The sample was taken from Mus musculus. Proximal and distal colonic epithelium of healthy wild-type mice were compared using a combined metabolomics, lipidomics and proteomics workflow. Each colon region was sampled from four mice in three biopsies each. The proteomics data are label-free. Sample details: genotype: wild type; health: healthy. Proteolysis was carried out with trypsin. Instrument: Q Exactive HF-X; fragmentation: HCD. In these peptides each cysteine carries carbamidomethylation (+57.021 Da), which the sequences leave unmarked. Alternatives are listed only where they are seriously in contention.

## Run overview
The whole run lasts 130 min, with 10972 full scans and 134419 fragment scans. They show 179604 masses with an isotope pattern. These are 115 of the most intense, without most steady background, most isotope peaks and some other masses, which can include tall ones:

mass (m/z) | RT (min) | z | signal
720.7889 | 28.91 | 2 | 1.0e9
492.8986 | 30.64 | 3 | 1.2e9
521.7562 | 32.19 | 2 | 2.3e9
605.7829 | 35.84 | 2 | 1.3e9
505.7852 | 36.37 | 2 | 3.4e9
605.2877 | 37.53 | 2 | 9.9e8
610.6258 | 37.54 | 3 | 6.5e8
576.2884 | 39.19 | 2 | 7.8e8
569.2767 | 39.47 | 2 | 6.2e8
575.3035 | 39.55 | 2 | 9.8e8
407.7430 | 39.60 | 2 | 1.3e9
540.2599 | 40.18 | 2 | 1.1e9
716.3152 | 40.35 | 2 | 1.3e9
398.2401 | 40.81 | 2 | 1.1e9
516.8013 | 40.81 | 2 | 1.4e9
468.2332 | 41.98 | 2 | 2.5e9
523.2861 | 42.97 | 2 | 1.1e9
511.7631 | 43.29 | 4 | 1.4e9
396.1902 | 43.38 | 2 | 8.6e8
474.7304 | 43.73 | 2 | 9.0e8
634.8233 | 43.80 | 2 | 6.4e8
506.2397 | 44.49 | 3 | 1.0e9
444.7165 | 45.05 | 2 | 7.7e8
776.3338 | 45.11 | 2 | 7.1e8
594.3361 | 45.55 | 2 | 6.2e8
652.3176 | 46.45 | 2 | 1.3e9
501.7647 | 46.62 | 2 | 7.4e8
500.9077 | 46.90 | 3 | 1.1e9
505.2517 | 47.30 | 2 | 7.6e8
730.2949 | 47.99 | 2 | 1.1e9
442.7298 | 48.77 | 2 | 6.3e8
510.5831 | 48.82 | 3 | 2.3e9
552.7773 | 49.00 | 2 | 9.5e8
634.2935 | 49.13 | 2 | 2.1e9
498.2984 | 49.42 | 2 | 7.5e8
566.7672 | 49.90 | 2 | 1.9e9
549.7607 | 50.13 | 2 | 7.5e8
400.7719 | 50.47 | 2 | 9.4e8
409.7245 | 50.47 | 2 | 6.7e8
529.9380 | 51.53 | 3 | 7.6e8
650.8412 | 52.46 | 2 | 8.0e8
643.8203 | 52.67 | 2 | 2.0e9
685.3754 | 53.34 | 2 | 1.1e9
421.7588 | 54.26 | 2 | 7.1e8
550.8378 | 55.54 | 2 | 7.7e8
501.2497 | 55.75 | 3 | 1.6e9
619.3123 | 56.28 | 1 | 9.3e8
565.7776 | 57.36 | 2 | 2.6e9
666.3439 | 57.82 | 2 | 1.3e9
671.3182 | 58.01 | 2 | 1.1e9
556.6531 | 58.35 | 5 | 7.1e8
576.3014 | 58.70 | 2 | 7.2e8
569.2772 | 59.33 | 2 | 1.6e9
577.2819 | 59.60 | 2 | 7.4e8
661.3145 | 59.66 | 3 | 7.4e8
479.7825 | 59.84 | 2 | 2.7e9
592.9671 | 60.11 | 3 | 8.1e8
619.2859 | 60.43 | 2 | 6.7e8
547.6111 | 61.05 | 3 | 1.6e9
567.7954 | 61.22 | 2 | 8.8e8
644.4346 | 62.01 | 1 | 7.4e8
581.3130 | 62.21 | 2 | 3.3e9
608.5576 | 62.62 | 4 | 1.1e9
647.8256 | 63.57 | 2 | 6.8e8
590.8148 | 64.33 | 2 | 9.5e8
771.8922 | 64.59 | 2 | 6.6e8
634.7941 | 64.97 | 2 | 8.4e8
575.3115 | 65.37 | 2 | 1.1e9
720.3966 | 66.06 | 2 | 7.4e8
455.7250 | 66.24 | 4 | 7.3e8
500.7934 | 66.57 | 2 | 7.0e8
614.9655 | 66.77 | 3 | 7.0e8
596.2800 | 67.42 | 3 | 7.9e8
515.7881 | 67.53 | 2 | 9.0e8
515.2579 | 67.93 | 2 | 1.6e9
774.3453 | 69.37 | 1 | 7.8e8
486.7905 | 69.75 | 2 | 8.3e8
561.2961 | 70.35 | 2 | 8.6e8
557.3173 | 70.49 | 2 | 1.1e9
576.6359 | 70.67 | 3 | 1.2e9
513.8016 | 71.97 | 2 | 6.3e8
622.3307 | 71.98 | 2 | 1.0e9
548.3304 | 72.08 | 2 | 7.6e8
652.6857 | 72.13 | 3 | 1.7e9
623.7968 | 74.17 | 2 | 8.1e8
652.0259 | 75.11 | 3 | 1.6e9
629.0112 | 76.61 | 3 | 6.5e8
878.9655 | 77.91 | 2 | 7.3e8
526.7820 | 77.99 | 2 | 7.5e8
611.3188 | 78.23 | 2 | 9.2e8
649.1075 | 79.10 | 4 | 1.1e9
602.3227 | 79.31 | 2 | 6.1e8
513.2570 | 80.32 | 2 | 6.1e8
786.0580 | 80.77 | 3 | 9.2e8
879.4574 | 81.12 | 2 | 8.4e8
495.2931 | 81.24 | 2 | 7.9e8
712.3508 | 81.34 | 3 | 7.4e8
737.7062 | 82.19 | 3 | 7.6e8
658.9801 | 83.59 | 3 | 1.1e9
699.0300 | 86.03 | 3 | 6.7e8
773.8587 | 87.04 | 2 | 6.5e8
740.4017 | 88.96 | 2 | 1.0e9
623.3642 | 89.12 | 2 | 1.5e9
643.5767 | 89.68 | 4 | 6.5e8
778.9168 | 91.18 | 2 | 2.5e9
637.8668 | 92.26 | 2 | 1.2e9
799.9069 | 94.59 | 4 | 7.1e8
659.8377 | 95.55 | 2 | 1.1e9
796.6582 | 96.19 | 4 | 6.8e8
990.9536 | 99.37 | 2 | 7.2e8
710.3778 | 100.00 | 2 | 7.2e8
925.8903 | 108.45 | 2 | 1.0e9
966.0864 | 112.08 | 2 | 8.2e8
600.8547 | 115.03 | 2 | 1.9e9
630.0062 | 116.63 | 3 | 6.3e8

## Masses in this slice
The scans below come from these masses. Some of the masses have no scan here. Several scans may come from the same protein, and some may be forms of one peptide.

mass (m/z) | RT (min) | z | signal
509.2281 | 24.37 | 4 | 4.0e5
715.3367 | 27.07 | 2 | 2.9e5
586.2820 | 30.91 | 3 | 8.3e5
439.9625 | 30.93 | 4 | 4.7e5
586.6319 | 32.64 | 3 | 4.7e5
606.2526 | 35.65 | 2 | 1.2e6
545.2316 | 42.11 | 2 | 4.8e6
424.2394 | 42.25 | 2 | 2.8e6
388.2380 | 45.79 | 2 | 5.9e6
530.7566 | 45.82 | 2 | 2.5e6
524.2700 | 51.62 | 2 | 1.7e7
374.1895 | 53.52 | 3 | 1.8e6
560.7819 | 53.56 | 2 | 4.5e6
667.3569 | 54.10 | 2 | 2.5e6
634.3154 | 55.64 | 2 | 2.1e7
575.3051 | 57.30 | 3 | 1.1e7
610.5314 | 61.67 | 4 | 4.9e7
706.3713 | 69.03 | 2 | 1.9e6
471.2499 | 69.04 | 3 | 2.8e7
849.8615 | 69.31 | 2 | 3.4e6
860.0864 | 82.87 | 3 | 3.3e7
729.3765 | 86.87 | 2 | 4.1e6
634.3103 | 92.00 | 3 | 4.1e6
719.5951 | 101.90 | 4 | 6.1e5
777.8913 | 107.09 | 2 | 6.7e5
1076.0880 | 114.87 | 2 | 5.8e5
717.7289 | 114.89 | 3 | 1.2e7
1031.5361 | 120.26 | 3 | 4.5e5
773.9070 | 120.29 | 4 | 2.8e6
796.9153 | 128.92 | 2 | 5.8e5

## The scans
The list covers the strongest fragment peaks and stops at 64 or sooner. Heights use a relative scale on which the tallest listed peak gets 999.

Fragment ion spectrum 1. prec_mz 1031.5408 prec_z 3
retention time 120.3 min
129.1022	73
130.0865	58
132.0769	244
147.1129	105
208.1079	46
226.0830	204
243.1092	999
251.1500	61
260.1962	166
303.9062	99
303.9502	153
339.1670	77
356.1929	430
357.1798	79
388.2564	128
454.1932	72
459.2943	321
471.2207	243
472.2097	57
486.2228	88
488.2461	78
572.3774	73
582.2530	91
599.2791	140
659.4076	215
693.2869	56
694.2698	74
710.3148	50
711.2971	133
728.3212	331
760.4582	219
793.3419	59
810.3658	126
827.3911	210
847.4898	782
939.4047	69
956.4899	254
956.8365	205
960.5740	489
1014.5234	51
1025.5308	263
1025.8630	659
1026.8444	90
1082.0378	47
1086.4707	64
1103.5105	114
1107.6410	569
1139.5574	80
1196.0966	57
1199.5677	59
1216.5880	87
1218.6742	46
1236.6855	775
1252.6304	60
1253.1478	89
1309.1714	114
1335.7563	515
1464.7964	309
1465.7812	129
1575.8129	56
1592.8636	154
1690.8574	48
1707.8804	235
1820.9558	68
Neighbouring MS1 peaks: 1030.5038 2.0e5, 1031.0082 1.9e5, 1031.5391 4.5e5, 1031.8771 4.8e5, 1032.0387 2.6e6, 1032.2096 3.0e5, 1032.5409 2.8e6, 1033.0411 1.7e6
Assigned peaks: y1+ +K (147.1129), y20++ (1082.0378), y21++ +D (1139.5574), y22++ +L (1196.0966), y23++ +L (1252.6304), y24++ +L (1309.1714), y1-H2O+ (129.1022), y1-NH3+ (130.0865), b2-H2O+ (208.1079), precursor-H2O+++ (1025.5308), precursor-NH3+++ (1025.8630)
ID: QPHILLLDEATSALDTESEKVVQEALDK
Reliability: tentative, 60%
Not ruled out: anything else (tentative, 40%)
Source protein: ATP-dependent translocase ABCB1 (Abcb1a, P21447) (or a close relative), if the peptide is right

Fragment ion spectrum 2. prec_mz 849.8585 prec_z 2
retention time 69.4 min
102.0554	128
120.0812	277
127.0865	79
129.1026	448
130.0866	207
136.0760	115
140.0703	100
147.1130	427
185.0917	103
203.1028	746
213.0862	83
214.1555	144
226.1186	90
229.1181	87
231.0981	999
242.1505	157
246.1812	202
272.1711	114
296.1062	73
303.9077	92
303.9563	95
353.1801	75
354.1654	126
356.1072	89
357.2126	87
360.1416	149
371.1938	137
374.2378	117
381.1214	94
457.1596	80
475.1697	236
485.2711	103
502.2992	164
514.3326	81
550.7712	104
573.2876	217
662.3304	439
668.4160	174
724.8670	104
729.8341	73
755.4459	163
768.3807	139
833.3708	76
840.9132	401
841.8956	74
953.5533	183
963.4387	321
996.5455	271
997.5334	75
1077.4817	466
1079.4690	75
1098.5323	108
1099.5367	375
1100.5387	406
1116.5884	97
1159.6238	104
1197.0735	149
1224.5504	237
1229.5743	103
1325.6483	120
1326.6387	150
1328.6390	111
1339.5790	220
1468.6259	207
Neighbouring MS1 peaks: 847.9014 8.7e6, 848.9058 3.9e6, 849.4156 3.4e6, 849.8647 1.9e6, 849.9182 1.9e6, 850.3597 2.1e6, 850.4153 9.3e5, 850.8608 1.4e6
Assigned peaks: y1+ +K (147.1130), y2+ +V (246.1812), y3+ +Q (374.2378), y4+ +Q (502.2992), y5+ +C (662.3304), y7+ +DW (963.4387), y8+ +N (1077.4817), y9+ +F (1224.5504), y10+ +D (1339.5790), y11+ +E (1468.6259), b2+ +TE (231.0981), b3+ +E (360.1416), b4+ +D (475.1697), y1-H2O+ (129.1026), y1-NH3+ (130.0866), y3-NH3+ (357.2126), y4-NH3+ (485.2711), b2-H2O+ (213.0862), b4-H2O+ (457.1596), a2+ (203.1028), imm E (102.0554), imm F (120.0812)
ID: TEEDFNDWCQQVK
Reliability: confident, 99%
Source protein: Cysteine protease ATG4B (Atg4b, Q8BGE6)
Another precursor seems to contribute: QLEVEPEGLEPEAEK, charge 2, m/z 848.92; its peaks: b2+ (242.1505), b3+ (371.1938), y5+ (573.2876), y10+ (1098.5323), y12+ (1326.6387)

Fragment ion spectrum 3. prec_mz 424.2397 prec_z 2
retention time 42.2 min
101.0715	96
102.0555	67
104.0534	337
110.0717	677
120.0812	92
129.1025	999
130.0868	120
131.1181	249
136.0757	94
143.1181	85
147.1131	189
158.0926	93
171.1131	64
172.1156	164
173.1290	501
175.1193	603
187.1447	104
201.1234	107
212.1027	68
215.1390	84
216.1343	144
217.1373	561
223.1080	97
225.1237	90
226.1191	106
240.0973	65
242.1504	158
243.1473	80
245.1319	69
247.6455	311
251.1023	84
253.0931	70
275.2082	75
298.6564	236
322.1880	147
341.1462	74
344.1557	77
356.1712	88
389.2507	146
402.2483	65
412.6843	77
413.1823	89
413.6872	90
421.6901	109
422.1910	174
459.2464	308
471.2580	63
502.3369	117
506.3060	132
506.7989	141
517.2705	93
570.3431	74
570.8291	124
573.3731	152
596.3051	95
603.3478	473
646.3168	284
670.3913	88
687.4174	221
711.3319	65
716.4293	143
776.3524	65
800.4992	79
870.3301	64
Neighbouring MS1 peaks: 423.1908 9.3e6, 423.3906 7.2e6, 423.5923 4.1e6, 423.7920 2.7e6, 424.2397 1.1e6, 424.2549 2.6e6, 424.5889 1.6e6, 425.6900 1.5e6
Assigned peaks: y1+ +K (147.1131), y6+ (603.3478), y7+ +L (716.4293), b2+ +ML (245.1319), y1-H2O+ (129.1025), y1-NH3+ (130.0868), a2+ (217.1373), imm Q (101.0715), imm M (104.0534)
ID: MLSGQALK
Reliability: fairly confident, 90%
Source protein: ATP-dependent translocase ABCB1 (Abcb1a, P21447)
Another precursor seems to contribute: LQQTLNALNKK, charge 3, m/z 424.25; its peaks: b2+ (242.1504), y2+ (275.2082), y3+ (389.2507), b4+ (471.2580), y4+ (502.3369), y5+ (573.3731), y6+ (687.4174), y7+ (800.4992)

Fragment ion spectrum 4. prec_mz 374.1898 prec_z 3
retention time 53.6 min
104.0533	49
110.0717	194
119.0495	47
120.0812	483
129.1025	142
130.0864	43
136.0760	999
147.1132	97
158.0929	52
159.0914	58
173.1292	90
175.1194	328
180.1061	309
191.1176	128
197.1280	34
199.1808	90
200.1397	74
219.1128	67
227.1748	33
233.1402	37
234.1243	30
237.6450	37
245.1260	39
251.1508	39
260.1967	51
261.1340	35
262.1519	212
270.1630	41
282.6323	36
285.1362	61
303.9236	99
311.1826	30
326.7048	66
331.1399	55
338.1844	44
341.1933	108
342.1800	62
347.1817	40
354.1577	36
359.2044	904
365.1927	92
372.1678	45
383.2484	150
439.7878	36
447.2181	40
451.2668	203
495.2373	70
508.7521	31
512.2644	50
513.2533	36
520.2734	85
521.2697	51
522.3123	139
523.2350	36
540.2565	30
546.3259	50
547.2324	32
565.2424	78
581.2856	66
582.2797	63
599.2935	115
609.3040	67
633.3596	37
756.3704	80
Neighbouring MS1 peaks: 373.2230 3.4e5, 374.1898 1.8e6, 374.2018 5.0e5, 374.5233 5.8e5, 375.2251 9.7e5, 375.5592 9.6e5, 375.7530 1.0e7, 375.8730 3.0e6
Assigned peaks: y1+ +R (175.1194), y2+ +S (262.1519), y3+ +P (359.2044), y3++ (180.1061), y5+ +SY (609.3040), y6+ +F (756.3704), y7++ +H (447.2181), b3+ +NIH (365.1927), b4+ +F (512.2644), b5+ +S (599.2935), y1-NH3+ (158.0929), y2-NH3+ (245.1260), y3-H2O+ (341.1933), y3-NH3+ (342.1800), b3-H2O+ (347.1817), b4-NH3+ (495.2373), b5-H2O+ (581.2856), a2+ (200.1397), int IH (251.1508), int HF (285.1362), int HFS-H2O (354.1577), int HFS (372.1678), imm H (110.0717), imm F (120.0812), imm Y (136.0760)
ID: NIHFSYPSR
Reliability: confident, 99%
Source protein: ATP-dependent translocase ABCB1 (Abcb1a, P21447)

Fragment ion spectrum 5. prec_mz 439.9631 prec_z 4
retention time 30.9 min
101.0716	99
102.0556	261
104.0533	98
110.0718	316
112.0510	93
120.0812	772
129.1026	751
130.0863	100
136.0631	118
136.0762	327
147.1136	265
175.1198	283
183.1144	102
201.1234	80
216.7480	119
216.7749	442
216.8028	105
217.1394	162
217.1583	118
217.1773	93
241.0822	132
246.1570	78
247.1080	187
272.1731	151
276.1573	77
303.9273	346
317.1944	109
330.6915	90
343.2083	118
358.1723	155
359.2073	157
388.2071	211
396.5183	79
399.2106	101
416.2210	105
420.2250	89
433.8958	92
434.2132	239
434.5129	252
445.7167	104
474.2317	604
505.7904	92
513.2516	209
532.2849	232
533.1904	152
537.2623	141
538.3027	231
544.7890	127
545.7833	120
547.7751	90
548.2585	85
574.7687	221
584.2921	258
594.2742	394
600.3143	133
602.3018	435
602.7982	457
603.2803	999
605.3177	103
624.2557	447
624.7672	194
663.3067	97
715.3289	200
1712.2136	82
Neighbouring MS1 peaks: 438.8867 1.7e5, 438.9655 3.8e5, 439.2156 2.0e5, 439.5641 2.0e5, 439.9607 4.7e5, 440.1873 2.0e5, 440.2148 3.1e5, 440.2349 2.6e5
Assigned peaks: y1+ +R (175.1198), y2+ +A (246.1570), y3+ +A (317.1944), y5+ +SQ (532.2849), y6++ +K (330.6915), y7++ +D (388.2071), y8++ +D (445.7167), y9++ +G (474.2317), b3+ +KQY (420.2250), b5+ +DQ (663.3067), y11-H2O++ (602.7982), y11-NH3++ (603.2803), int SQAA (358.1723), imm Q (101.0716), imm F (120.0812), imm Y (136.0762)
ID: KQYDQFGDDKSQAAR
Reliability: confident, 99%
Source protein: DnaJ homolog subfamily B member 12 (Dnajb12, Q9QYI4)

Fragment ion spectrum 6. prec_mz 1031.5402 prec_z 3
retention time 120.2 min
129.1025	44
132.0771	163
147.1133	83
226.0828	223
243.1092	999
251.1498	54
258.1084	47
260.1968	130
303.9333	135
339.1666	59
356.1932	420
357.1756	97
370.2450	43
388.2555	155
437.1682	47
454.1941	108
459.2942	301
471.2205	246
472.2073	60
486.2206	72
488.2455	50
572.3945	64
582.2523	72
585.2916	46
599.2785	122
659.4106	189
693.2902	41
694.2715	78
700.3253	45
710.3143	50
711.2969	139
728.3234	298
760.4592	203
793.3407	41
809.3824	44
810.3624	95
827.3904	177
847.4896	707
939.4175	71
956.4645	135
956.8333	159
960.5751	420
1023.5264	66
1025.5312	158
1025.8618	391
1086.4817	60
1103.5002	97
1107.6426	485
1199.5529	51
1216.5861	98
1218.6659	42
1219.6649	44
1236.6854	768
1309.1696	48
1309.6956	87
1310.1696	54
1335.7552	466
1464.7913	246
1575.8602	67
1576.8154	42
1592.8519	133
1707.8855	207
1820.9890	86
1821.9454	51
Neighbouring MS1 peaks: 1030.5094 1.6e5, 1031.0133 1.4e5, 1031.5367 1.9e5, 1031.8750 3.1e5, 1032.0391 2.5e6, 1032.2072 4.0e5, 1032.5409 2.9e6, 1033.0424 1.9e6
Assigned peaks: y1+ +K (147.1133), y24++ (1309.1696), y1-H2O+ (129.1025), precursor-H2O+++ (1025.5312), precursor-NH3+++ (1025.8618)
ID: QPHILLLDEATSALDTESEKVVQEALDK
Reliability: tentative, 60%
Not ruled out: GYTDHDRKILQLCGELFDLGATSLQLK isolated at M+1 (doubtful, 10%); anything else (doubtful, 30%)
The evidence is split between these peptides.
Source protein: ATP-dependent translocase ABCB1 (Abcb1a, P21447) (or a close relative), if the peptide is right

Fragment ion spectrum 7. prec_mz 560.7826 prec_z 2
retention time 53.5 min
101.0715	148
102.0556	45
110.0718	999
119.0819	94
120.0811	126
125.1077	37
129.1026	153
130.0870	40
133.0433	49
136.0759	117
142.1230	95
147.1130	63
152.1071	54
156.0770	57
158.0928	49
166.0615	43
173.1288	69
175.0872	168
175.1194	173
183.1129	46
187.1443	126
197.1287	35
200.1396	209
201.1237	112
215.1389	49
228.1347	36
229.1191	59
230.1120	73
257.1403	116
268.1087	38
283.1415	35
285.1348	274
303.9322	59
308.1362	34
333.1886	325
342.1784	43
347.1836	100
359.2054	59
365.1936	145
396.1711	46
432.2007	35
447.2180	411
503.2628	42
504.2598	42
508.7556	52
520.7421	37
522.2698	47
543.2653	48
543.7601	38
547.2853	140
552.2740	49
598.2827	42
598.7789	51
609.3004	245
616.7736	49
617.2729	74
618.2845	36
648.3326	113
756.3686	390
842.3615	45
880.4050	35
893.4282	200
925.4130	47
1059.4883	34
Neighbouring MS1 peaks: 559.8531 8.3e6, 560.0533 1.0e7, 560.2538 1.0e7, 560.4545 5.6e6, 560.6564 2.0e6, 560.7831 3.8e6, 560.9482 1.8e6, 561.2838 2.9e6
Same neutral mass as scan 4, in a different charge state and at about the same time. Shared peaks include that scan's b3+, y1+, y3+, y5+, y6+ and y7++.
Assigned peaks: y1+ +R (175.1194), y3+ +PS (359.2054), y4+ +Y (522.2698), y5+ +S (609.3004), y6+ +F (756.3686), y7+ +H (893.4282), y7++ (447.2180), b2+ +NI (228.1347), b3+ +H (365.1936), y1-NH3+ (158.0928), y3-NH3+ (342.1784), y4-H2O+ (504.2598), b3-H2O+ (347.1836), a2+ (200.1396), precursor-NH3++ (552.2740), int HF-CO (257.1403), int HF (285.1348), imm H (110.0718), imm F (120.0811), imm Y (136.0759)
ID: NIHFSYPSR
Reliability: confident, 99%
Source protein: ATP-dependent translocase ABCB1 (Abcb1a, P21447)

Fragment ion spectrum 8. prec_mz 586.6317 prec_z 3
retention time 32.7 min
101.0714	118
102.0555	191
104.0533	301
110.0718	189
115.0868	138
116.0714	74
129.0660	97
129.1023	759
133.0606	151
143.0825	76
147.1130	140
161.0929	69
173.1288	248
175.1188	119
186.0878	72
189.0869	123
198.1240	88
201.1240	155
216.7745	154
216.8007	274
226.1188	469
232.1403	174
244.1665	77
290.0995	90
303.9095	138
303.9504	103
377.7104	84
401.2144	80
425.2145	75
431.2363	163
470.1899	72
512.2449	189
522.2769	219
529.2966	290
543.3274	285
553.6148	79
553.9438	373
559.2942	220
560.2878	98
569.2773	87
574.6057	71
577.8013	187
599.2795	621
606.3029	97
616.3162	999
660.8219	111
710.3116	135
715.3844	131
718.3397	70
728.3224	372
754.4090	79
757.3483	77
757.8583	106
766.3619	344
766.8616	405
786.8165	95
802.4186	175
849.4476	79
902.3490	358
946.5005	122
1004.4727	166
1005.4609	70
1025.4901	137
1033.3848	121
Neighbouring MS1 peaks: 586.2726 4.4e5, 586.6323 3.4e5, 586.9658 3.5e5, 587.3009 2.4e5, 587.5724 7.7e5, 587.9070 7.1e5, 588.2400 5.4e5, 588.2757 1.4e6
Assigned peaks: y1+ +R (175.1188), y2+ +G (232.1403), y4+ +QA (431.2363), y5+ +Q (559.2942), y6+ +G (616.3162), y7+ +V (715.3844), y8+ +S (802.4186), y10+ +SD (1004.4727), b2+ +SL (201.1240), b5+ +KEA (529.2966), b7+ +PQ (754.4090), b7++ (377.7104), b10-H2O+ (1025.4901), a2+ (173.1288), int SDS (290.0995), imm Q (101.0714), imm E (102.0555)
ID: SLKEAPQSDSVGQQAGR
Reliability: confident, 99%
Source protein: RIKEN cDNA 2900026A02 gene (2900026A02Rik, A0A1B0GR85)
Another precursor seems to contribute: STSSHGTDEMESSSYR, charge 3, m/z 587.57; its peaks: b2+ (189.0869), y3+ (425.2145), y4+ (512.2449), y5+ (599.2795), y6+ (728.3224), b9+ (902.3490), b10+ (1033.3848)

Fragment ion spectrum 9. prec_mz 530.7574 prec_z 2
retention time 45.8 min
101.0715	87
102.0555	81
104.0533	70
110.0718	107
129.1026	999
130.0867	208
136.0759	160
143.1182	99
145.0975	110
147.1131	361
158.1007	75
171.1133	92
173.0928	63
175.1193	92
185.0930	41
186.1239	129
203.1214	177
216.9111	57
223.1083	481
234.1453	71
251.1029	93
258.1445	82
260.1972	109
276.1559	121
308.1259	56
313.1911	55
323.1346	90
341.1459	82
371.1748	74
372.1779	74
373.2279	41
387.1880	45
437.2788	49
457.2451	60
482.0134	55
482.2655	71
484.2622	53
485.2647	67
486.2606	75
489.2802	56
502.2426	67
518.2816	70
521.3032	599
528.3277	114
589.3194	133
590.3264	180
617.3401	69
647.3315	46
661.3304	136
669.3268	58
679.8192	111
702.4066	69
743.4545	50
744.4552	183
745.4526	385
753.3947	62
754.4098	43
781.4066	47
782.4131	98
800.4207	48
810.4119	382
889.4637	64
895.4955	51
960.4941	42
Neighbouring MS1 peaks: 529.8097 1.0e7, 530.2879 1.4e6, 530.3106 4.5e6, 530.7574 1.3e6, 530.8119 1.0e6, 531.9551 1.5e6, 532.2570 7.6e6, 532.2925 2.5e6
Assigned peaks: y1+ +R (175.1193), y4+ +INS (489.2802), y5+ +T (590.3264), y6+ +Y (753.3947), y7+ +G (810.4119), b2+ +SY (251.1029), b3+ +G (308.1259), a2+ (223.1083), imm Y (136.0759)
ID: SYGYTINSR
Reliability: confident, 99%
Source protein: Multiple inositol polyphosphate phosphatase 1 (Minpp1, Q9Z2L6)

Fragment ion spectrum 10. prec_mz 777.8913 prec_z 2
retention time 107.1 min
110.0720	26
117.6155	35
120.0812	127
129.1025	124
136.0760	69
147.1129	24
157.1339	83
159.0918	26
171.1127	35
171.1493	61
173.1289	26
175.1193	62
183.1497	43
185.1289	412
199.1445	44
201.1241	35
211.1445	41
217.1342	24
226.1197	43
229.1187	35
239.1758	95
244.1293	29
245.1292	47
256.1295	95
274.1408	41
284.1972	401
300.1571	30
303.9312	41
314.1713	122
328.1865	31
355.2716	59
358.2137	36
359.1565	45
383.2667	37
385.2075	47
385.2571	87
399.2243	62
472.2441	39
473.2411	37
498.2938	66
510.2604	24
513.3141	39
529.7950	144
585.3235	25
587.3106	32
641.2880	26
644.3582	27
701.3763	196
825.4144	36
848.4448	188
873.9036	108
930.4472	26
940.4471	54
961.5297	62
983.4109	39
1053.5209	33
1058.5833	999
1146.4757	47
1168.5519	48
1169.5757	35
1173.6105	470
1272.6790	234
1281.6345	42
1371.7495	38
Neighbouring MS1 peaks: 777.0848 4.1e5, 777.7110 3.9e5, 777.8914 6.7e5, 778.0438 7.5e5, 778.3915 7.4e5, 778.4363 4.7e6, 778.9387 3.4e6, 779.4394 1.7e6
Assigned peaks: y1+ +K (147.1129), y4+ +AEY (510.2604), y5+ +M (641.2880), y7+ +AL (825.4144), y8+ +D (940.4471), y9+ +L (1053.5209), y10+ +D (1168.5519), y11+ +L (1281.6345), b3+ +SSV (274.1408), y1-H2O+ (129.1025), b3-H2O+ (256.1295), imm Y (136.0760)
ID: SSVLDLDALMAEYK
Reliability: fairly confident, 90%
Source protein: RIKEN cDNA 2900026A02 gene (2900026A02Rik, A0A1B0GR85)
Another precursor seems to contribute: LAVVDPLFGMQPIR, charge 2, m/z 778.44; its peaks: y1+ (175.1193), b2+ (185.1289), b3+ (284.1972), b4+ (383.2667), y3+ (385.2571), b5+ (498.2938), y4+ (513.3141), y6+ (701.3763), y7+ (848.4448), y8+ (961.5297), y9+ (1058.5833), y10+ (1173.6105), y11+ (1272.6790), y12+ (1371.7495)

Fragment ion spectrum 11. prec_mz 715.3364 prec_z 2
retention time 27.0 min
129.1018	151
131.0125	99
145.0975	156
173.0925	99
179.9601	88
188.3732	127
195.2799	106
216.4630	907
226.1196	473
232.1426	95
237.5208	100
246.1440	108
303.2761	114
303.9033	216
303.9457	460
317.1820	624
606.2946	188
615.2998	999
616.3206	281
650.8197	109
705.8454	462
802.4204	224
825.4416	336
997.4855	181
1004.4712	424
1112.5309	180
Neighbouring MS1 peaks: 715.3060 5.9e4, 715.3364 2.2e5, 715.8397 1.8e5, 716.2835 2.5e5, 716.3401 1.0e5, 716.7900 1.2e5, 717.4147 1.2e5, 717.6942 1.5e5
Compared with scan 8, this peptide measures about 328.22 Da lighter. Recurring here: scan 8's y2+, y6+, y8+ and y10+.
Assigned peaks: y2+ +GR (232.1426), y6+ (616.3206), y8+ +SV (802.4204), y10+ +SD (1004.4712), y12++ +PQ (615.2998), y13++ +A (650.8197), y12-H2O++ (606.2946), a2+ (173.0925)
ID: EAPQSDSVGQQAGR
Reliability: fairly confident, 90%
Source protein: RIKEN cDNA 2900026A02 gene (2900026A02Rik, A0A1B0GR85)

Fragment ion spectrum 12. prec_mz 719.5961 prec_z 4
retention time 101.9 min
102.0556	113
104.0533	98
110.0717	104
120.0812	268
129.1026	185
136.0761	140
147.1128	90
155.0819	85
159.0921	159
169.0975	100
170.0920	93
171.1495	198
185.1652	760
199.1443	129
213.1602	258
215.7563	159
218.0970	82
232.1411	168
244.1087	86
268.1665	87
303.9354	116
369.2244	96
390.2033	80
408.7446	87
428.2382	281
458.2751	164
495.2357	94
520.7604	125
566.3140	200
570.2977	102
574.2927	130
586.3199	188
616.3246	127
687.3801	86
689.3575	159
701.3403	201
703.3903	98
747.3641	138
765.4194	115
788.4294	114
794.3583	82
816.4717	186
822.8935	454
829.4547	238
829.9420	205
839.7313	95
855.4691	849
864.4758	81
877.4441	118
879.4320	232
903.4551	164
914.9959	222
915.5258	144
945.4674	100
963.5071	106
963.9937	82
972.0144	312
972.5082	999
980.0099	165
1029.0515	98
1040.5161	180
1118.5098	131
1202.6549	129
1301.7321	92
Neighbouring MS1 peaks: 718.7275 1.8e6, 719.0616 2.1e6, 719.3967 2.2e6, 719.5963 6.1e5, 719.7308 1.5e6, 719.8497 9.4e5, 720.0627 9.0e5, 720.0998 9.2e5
Assigned peaks: y6+ (689.3575), y7+ +V (788.4294), y8+ +D (903.4551), y9+ +H (1040.5161), y9++ (520.7604), y10++ +V (570.2977), y12++ +FD (701.3403), y14++ +GW (822.8935), y15++ +I (879.4320), b5+ (616.3246), b6+ +M (747.3641), b8++ +NQ (495.2357), b9+ +E (1118.5098), imm E (102.0556), imm M (104.0533), imm H (110.0717), imm F (120.0812), imm W (159.0921)
ID: FFHAIMNQEIGWFDVHDVGELNTR
Reliability: confident, 99%
Source protein: ATP-dependent translocase ABCB1 (Abcb1a, P21447) (or a close relative)

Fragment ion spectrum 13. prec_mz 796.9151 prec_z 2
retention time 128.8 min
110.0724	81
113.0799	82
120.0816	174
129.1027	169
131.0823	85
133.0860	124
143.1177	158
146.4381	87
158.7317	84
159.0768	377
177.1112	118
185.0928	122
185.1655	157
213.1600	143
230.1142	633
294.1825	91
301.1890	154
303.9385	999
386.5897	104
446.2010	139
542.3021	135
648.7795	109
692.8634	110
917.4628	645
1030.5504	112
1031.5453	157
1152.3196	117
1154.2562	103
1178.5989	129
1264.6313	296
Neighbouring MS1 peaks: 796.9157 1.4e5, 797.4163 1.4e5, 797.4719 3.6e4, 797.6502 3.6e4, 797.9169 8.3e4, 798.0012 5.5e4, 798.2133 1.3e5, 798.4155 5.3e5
Assigned peaks: y2+ +FK (294.1825), y4+ +TF (542.3021), y7+ +PFM (917.4628), y8+ +I (1030.5504), b2+ +SA (159.0768), b3+ +A (230.1142), y1-H2O+ (129.1027), a2+ (131.0823), imm F (120.0816)
ID: SAAVSFIPFMTFFK
Reliability: confident, 99%
Source protein: GTP-binding protein (Ifi47, Q61635)

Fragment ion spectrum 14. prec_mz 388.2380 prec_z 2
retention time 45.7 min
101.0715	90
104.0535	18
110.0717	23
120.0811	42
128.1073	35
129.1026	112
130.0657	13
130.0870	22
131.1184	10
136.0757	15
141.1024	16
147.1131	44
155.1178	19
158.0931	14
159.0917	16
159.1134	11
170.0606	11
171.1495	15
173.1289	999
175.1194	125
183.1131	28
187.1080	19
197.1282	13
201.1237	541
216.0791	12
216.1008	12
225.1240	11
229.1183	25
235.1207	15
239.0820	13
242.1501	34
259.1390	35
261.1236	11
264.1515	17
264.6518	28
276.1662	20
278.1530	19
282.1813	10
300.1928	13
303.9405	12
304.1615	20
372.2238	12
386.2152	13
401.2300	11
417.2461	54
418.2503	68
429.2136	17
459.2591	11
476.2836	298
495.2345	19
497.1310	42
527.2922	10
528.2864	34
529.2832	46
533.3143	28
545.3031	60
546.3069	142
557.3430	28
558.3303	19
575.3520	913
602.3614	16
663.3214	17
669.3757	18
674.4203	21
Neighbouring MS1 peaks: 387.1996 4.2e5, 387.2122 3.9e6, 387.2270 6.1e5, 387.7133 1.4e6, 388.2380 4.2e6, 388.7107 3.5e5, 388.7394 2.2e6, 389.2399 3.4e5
Assigned peaks: y1+ +R (175.1194), y2+ +T (276.1662), y4+ +SL (476.2836), y5+ +V (575.3520), y6+ +V (674.4203), b2+ +TV (201.1237), b3+ +V (300.1928), y1-NH3+ (158.0931), y2-NH3+ (259.1390), y3-NH3+ (372.2238), y4-NH3+ (459.2591), y5-H2O+ (557.3430), y5-NH3+ (558.3303), b2-H2O+ (183.1131), b3-H2O+ (282.1813), a2+ (173.1289), int VS-CO (159.1134), int VS (187.1080)
ID: TVVSLTR
Reliability: fairly confident, 95%
Source protein: ATP-dependent translocase ABCB1 (Abcb1a, P21447) (or a close relative)

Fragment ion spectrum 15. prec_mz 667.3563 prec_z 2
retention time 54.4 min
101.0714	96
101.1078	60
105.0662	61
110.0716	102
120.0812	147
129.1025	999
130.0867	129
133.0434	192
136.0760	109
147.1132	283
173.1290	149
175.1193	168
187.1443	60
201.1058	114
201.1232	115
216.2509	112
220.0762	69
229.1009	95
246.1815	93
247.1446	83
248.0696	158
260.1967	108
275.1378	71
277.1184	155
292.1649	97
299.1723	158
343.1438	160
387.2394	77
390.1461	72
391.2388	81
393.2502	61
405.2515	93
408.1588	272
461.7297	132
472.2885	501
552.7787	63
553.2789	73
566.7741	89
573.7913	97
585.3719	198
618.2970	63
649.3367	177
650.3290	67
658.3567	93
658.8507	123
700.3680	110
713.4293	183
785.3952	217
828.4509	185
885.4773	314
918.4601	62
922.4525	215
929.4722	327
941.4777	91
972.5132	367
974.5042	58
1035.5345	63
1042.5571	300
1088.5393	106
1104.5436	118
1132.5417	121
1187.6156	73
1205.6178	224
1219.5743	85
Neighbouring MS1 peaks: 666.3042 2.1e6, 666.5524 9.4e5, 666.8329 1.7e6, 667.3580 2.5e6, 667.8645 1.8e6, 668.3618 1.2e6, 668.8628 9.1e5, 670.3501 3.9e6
Assigned peaks: y1+ +K (147.1132), y2+ +V (246.1815), y3+ +F (393.2502), y6+ +SGY (700.3680), y8+ +TQ (929.4722), y9+ +I (1042.5571), y10+ +Y (1205.6178), b2+ +KY (292.1649), b3+ +I (405.2515), b8+ (941.4777), b9+ +F (1088.5393), b10+ +V (1187.6156), y1-H2O+ (129.1025), y1-NH3+ (130.0867), b2-NH3+ (275.1378), b3-H2O+ (387.2394), a1+ (101.1078), precursor-H2O++ (658.3567), precursor-NH3++ (658.8507), imm Q (101.0714), imm F (120.0812), imm Y (136.0760)
ID: KYITQSGYFVK
Reliability: fairly confident, 90%
Source protein: ADP-ribosylhydrolase ARH1 (Adprh, P54923)

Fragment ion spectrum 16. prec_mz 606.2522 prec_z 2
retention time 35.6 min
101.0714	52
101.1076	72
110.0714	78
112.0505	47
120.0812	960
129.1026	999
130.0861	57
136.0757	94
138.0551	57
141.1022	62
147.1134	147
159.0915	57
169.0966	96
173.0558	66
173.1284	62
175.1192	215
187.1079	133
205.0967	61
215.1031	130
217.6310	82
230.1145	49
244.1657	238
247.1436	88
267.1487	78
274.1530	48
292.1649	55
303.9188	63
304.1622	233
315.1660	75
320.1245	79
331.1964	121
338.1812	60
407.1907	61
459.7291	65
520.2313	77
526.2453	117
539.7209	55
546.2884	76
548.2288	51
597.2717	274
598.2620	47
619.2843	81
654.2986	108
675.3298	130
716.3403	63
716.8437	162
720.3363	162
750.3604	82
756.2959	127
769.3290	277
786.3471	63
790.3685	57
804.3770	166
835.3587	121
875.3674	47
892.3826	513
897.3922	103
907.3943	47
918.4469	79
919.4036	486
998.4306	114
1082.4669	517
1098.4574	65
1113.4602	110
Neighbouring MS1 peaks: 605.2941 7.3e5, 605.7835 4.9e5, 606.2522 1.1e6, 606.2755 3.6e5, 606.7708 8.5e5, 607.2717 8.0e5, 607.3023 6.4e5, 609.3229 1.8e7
Assigned peaks: y1+ +K (147.1134), y2+ +P (244.1657), y3+ +S (331.1964), y5+ +CQ (619.2843), y6+ +T (720.3363), y7+ +D (835.3587), y8+ +G (892.3826), y9++ +F (520.2313), b2+ +DG (173.0558), b3+ +F (320.1245), y1-H2O+ (129.1026), y1-NH3+ (130.0861), y8-NH3+ (875.3674), imm Q (101.0714), imm K (101.1076), imm F (120.0812)
ID: DGFGDTCQSPK
Reliability: confident, 99%
Source protein: RIKEN cDNA 2900026A02 gene (2900026A02Rik, A0A1B0GR85)
Another precursor seems to contribute: KYDEELEER, charge 2, m/z 605.78; its peaks: y1+ (175.1192), b2+ (292.1649), y2+ (304.1622), b3+ (407.1907), y4+ (546.2884), y5+ (675.3298), y6+ (804.3770), y7+ (919.4036), y8+ (1082.4669)

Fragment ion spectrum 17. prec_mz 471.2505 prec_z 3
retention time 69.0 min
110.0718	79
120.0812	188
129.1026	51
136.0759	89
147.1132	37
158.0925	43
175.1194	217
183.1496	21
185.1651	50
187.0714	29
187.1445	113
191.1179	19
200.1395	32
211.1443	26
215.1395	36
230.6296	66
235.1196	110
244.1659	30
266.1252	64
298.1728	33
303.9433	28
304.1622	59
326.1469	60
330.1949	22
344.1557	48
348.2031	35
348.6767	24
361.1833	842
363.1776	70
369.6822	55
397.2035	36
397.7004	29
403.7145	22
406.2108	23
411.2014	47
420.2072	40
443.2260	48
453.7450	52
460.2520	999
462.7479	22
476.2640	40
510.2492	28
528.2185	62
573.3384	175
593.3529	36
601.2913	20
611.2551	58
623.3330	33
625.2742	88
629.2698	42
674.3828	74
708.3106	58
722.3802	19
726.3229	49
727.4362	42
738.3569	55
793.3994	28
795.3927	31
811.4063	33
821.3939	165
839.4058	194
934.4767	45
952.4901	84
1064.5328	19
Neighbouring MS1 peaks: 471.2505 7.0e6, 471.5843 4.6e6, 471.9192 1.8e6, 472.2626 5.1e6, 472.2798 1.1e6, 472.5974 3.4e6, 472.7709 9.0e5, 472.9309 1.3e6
Assigned peaks: y1+ +R (175.1194), y2+ +E (304.1622), y3+ +G (361.1833), y4+ +V (460.2520), y4++ (230.6296), y5+ +L (573.3384), y6+ +T (674.3828), y9+ +QFD (1064.5328), b2+ +LP (211.1443), b3+ +H (348.2031), b4+ +Q (476.2640), b5+ +F (623.3330), b6+ +D (738.3569), b6++ (369.6822), b7+ +T (839.4058), b7++ (420.2072), b8+ +L (952.4901), y1-NH3+ (158.0925), y3-NH3+ (344.1557), y4-NH3+ (443.2260), b3-H2O+ (330.1949), b7-H2O+ (821.3939), b7-H2O++ (411.2014), b8-H2O+ (934.4767), a2+ (183.1496), a7+ (811.4063), int GE (187.0714), int TL-CO (187.1445), int TL (215.1395), int PH (235.1196), int HQ (266.1252), int PHQ (363.1776), int PHQF (510.2492), int HQFD (528.2185), int PHQFD (625.2742), int PHQFDT (726.3229), imm H (110.0718), imm F (120.0812)
ID: LPHQFDTLVGER
Reliability: confident, 99%
Source protein: ATP-dependent translocase ABCB1 (Abcb1a, P21447) (or a close relative)

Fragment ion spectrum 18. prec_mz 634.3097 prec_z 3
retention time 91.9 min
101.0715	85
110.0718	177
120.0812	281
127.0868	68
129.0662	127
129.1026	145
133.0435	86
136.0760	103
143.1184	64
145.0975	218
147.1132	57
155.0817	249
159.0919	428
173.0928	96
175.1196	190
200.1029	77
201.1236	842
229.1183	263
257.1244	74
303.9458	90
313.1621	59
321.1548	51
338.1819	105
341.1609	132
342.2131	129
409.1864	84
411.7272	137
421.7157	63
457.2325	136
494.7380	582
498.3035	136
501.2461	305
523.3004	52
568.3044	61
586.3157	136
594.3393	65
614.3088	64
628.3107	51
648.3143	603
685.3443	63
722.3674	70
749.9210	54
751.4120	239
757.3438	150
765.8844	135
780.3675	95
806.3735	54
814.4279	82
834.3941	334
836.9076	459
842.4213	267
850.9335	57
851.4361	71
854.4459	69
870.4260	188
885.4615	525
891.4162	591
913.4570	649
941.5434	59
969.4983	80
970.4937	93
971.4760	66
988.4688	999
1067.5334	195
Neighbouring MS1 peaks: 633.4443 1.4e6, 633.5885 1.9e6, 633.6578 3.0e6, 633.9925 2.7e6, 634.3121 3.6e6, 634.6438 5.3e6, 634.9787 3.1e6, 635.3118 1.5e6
Assigned peaks: y1+ +R (175.1196), y2+ +Y (338.1819), y3+ +Y (501.2461), y4+ +F (648.3143), y5+ +W (834.3941), y6+ +G (891.4162), y7+ +P (988.4688), y7++ (494.7380), y12++ (780.3675), y13++ +L (836.9076), b2+ +DI (229.1183), b4+ +LR (498.3035), b7+ +PSC (842.4213), b7++ (421.7157), b8+ +A (913.4570), b8++ (457.2325), b10+ +PG (1067.5334), y2-NH3+ (321.1548), y5-NH3++ (409.1864), a2+ (201.1236), a7+ (814.4279), a8+ (885.4615), precursor-H2O+++ (628.3107), int PG-CO (127.0868), int PG (155.0817), int PGW (341.1609), imm F (120.0812), imm C(cam) (133.0435), imm Y (136.0760), imm W (159.0919)
ID: DILRPSCAPGWFYYR
Reliability: confident, 99%
Source protein: Regenerating islet-derived protein 4 (Reg4, Q9D8G5)

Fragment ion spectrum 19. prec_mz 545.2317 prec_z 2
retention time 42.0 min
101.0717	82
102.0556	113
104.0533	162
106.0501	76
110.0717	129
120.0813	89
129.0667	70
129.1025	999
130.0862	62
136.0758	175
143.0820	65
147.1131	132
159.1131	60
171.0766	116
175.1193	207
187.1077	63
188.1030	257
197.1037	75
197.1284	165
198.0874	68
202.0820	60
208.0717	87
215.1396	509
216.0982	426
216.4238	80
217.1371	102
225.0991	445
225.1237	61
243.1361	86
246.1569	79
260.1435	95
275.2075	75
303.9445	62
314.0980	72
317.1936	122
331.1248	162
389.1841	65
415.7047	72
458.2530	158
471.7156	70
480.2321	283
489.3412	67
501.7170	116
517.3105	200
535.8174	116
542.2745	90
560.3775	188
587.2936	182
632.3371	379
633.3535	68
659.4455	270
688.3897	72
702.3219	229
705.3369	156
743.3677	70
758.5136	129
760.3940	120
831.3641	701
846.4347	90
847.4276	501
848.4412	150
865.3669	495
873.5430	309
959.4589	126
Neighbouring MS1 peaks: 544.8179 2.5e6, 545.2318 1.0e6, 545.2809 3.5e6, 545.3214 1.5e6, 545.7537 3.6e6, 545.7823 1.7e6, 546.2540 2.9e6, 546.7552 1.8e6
Assigned peaks: y1+ +R (175.1193), y4+ +GYF (542.2745), y5+ +Y (705.3369), y6+ +C (865.3669), y7++ +H (501.7170), b2+ +SH (225.0991), a2+ (197.1037), imm H (110.0717), imm F (120.0813), imm Y (136.0758)
ID: SHCYGYFR
Reliability: confident, 99%
Source protein: Regenerating islet-derived protein 4 (Reg4, Q9D8G5)
Another precursor seems to contribute: NTDVVATLKK, charge 2, m/z 544.82; its peaks: y1+ (147.1131), b2+ (216.0982), y2+ (275.2075), b3+ (331.1248), y4+ (489.3412), y5+ (560.3775), y6+ (659.4455), y7+ (758.5136), y8+ (873.5430)

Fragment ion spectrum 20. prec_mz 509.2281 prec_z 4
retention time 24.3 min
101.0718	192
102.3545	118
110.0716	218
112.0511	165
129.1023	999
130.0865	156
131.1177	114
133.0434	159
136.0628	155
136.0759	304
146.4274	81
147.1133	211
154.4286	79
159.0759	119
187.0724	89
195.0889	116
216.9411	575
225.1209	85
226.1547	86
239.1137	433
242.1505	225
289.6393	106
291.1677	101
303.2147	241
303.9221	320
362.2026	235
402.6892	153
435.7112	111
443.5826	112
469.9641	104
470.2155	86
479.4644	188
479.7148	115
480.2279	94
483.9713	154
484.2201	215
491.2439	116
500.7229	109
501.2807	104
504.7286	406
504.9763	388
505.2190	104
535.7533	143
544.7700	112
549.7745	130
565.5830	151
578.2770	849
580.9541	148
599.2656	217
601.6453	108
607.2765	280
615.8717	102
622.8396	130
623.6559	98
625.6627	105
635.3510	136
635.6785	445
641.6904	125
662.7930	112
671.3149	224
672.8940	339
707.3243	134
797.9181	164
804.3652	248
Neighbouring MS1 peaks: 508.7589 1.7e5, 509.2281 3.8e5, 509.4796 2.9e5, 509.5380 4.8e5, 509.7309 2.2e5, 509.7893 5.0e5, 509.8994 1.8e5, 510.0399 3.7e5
Assigned peaks: y2+ +KR (303.2147), y4+ +CD (578.2770), y4++ (289.6393), y6+ +PE (804.3652), y6++ (402.6892), y13+++ (565.5830), y14+++ +T (599.2656), b2+ +TH (239.1137), b9++ (535.7533), precursor-H2O++++ (504.7286), precursor-NH3++++ (504.9763), imm Q (101.0718), imm H (110.0716), imm C(cam) (133.0434), imm Y (136.0759)
ID: THTGERPYQCPECDKR
Reliability: fairly confident, 90%
Source protein: Zinc finger protein 771 (Znf771, Q8BJ90)

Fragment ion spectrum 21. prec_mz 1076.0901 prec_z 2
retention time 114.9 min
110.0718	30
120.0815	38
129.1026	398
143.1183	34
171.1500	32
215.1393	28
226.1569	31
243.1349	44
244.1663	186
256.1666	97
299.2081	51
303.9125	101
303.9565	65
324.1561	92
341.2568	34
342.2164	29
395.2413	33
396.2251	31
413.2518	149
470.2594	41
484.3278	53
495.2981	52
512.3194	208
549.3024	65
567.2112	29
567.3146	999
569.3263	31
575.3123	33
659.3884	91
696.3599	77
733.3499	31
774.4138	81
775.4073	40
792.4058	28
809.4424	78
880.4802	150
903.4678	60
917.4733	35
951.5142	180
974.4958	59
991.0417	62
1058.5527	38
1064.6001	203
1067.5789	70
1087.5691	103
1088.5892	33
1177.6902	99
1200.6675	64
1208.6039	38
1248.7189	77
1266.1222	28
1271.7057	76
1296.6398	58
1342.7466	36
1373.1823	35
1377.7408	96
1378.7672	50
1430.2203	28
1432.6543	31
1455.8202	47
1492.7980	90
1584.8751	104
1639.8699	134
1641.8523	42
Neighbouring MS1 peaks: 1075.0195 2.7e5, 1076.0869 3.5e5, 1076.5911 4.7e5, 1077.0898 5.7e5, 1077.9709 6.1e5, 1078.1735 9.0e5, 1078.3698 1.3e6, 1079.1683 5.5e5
Assigned peaks: y2+ +PK (244.1663), y4+ +PE (470.2594), y5+ +P (567.3146), y6+ +E (696.3599), y7+ +L (809.4424), y8+ +A (880.4802), y9+ +A (951.5142), y10+ +L (1064.6001), y11+ +I (1177.6902), y12+ +A (1248.7189), y14+ +DE (1492.7980), y15+ +F (1639.8699), y18++ +KNV (991.0417), b3+ +GLK (299.2081), b4+ +N (413.2518), b5+ +V (512.3194), b6+ +F (659.3884), b7+ +D (774.4138), b8+ +E (903.4678), b9+ +A (974.4958), b10+ +I (1087.5691), b11+ +L (1200.6675), b12+ +A (1271.7057), b13+ +A (1342.7466), b14+ +L (1455.8202), b15+ +E (1584.8751), y1-H2O+ (129.1026), y2-H2O+ (226.1569), y5-H2O+ (549.3024), y7-NH3+ (792.4058), b4-H2O+ (395.2413), b4-NH3+ (396.2251), b5-NH3+ (495.2981), a2+ (143.1183), a5+ (484.3278), precursor-NH3++ (1067.5789), int LE-CO (215.1393), int LE (243.1349), int LAA (256.1666), int EPP (324.1561), int KNV (342.2164), imm F (120.0815)
ID: GLKNVFDEAILAALEPPEPK
Reliability: confident, 99%
Source protein: Cell division control protein 42 homolog (Cdc42, P60766)

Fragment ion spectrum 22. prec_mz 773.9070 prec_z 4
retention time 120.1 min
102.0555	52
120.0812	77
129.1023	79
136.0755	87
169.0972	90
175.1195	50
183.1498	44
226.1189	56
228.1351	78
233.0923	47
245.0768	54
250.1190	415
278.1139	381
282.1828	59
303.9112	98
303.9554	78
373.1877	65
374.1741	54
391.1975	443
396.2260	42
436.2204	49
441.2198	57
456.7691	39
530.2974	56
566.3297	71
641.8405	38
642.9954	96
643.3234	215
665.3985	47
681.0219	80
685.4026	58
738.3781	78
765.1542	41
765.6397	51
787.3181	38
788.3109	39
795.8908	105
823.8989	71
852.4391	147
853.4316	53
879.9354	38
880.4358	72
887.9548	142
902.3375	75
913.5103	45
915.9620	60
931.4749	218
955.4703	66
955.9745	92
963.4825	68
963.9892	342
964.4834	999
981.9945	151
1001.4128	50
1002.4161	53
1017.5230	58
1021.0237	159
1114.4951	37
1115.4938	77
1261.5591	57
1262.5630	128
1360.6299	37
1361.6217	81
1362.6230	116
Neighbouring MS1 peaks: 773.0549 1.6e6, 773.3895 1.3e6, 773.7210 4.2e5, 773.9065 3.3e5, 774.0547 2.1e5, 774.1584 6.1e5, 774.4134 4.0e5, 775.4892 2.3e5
Assigned peaks: y13++ (738.3781), y14++ +D (795.8908), y15++ +L (852.4391), y16++ +A (887.9548), y17++ +S (931.4749), y18++ +T (981.9945), y19++ +A (1017.5230), b2+ +QP (226.1189), b9++ (530.2974), y1-H2O+ (129.1023), b6-NH3+ (685.4026), b8-NH3+ (913.5103), b8-H2O++ (456.7691), b17-NH3++ (915.9620), imm E (102.0555)
ID: QPHILLLDEATSALDTESEKVVQEALDK
Reliability: fairly confident, 90%
Source protein: ATP-dependent translocase ABCB1 (Abcb1a, P21447) (or a close relative)
Another precursor seems to contribute: NYLPAINGIVFLVDCADHER, charge 3, m/z 772.72; its peaks: y1+ (175.1195), b2+ (278.1139), b3+ (391.1975), y3+ (441.2198), y6+ (787.3181), y7+ (902.3375), y8+ (1001.4128), y9+ (1114.4951), y10+ (1261.5591), y11+ (1360.6299)

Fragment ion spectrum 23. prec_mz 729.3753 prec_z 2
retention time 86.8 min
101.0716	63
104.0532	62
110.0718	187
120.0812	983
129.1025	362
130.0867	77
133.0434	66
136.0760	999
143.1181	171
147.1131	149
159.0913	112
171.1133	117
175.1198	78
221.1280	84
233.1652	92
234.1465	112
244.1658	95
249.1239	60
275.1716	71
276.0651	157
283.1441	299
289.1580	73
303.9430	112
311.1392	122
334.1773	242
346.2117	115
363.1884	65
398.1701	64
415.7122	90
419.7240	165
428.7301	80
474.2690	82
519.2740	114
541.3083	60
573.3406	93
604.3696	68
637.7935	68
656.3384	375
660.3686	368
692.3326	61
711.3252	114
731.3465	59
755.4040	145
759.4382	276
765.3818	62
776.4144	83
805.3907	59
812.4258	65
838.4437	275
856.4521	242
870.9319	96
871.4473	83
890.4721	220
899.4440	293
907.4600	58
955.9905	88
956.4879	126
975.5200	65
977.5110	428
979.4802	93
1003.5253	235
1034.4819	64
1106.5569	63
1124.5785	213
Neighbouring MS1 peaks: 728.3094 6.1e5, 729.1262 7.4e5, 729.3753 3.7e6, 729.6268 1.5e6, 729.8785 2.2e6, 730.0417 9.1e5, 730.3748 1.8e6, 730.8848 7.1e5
Assigned peaks: y1+ +K (147.1131), y3+ +GA (275.1716), y4+ +A (346.2117), y5+ +Q (474.2690), y6+ +V (573.3406), y7+ +S (660.3686), y8+ +V (759.4382), y9+ +M (890.4721), y10+ +S (977.5110), y11+ +F (1124.5785), b2+ +GI (171.1133), b3+ +Y (334.1773), y1-H2O+ (129.1025), y1-NH3+ (130.0867), a2+ (143.1181), int YF-CO (283.1441), int YF (311.1392), int YFS (398.1701), imm Q (101.0716), imm M (104.0532), imm F (120.0812), imm Y (136.0760)
ID: GIYFSMVSVQAGAK
Reliability: confident, 99%
Source protein: ATP-dependent translocase ABCB1 (Abcb1a, P21447)
Another precursor seems to contribute: RLAAEDVTFIGPDTHAIQAMGDKIESK, charge 4, m/z 729.12; its peaks: y2+ (234.1465), y3+ (363.1884), b5+ (541.3083), y5+ (604.3696), b6+ (656.3384), b7+ (755.4040), y7+ (776.4144), b8+ (856.4521), y8+ (907.4600), b9+ (1003.5253), y10+ (1106.5569)

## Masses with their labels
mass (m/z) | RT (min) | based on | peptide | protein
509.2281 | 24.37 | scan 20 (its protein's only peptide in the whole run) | THTGERPYQCPECDKR | Znf771 (rests on one peptide)
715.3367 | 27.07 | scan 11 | EAPQSDSVGQQAGR | RIKEN cDNA 2900026A02 gene (A0A1B0GR85)
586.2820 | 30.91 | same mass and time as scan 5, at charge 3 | KQYDQFGDDKSQAAR | Dnajb12
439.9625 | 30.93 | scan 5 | KQYDQFGDDKSQAAR | Dnajb12
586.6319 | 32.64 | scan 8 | SLKEAPQSDSVGQQAGR | RIKEN cDNA 2900026A02 gene (A0A1B0GR85)
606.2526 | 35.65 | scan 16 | DGFGDTCQSPK | RIKEN cDNA 2900026A02 gene (A0A1B0GR85)
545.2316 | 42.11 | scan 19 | SHCYGYFR | Reg4
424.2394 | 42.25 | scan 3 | MLSGQALK | Abcb1a
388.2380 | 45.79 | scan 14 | TVVSLTR | Abcb1a (or a close relative)
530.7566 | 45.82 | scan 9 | SYGYTINSR | Minpp1
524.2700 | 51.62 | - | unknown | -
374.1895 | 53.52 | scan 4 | NIHFSYPSR | Abcb1a
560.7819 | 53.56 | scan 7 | NIHFSYPSR | Abcb1a
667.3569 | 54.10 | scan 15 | KYITQSGYFVK | Adprh
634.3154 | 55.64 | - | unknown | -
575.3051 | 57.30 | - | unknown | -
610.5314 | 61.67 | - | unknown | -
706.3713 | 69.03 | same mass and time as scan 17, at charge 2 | LPHQFDTLVGER | Abcb1a (or a close relative)
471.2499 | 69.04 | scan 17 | LPHQFDTLVGER | Abcb1a (or a close relative)
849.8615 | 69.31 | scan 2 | TEEDFNDWCQQVK | Atg4b
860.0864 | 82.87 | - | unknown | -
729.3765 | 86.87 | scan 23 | GIYFSMVSVQAGAK | Abcb1a
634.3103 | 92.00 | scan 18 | DILRPSCAPGWFYYR | Reg4
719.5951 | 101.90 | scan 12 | FFHAIMNQEIGWFDVHDVGELNTR | Abcb1a (or a close relative)
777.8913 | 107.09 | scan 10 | SSVLDLDALMAEYK | RIKEN cDNA 2900026A02 gene (A0A1B0GR85)
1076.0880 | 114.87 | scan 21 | GLKNVFDEAILAALEPPEPK | Cdc42
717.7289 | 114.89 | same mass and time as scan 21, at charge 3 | GLKNVFDEAILAALEPPEPK | Cdc42
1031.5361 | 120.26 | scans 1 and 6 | QPHILLLDEATSALDTESEKVVQEALDK (uncertain) | Abcb1a (or a close relative), if the peptide is right
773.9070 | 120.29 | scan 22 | QPHILLLDEATSALDTESEKVVQEALDK | Abcb1a (or a close relative)
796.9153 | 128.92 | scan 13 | SAAVSFIPFMTFFK | Ifi47

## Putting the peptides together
- Scans 3, 4, 7, 12, 14, 17, 22 and 23: 7 peptides of ATP-dependent translocase ABCB1 (Abcb1a, P21447). These scans cover residues 147-170, 392-400, 512-523, 874-881, 902-908, 1189-1216 and 1261-1274 of its 1276 residues. 4 of the peptides could also come from a close relative. Scans 1 and 6 may belong here too.
- Scans 8, 10, 11 and 16: 4 peptides of RIKEN cDNA 2900026A02 gene (2900026A02Rik, A0A1B0GR85). These scans cover residues 815-825, 1165-1178 and 1219-1235 of its 1767 residues.
- Scans 18 and 19: 2 peptides of Regenerating islet-derived protein 4 (Reg4, Q9D8G5). These scans cover residues 23-45 of its 157 residues.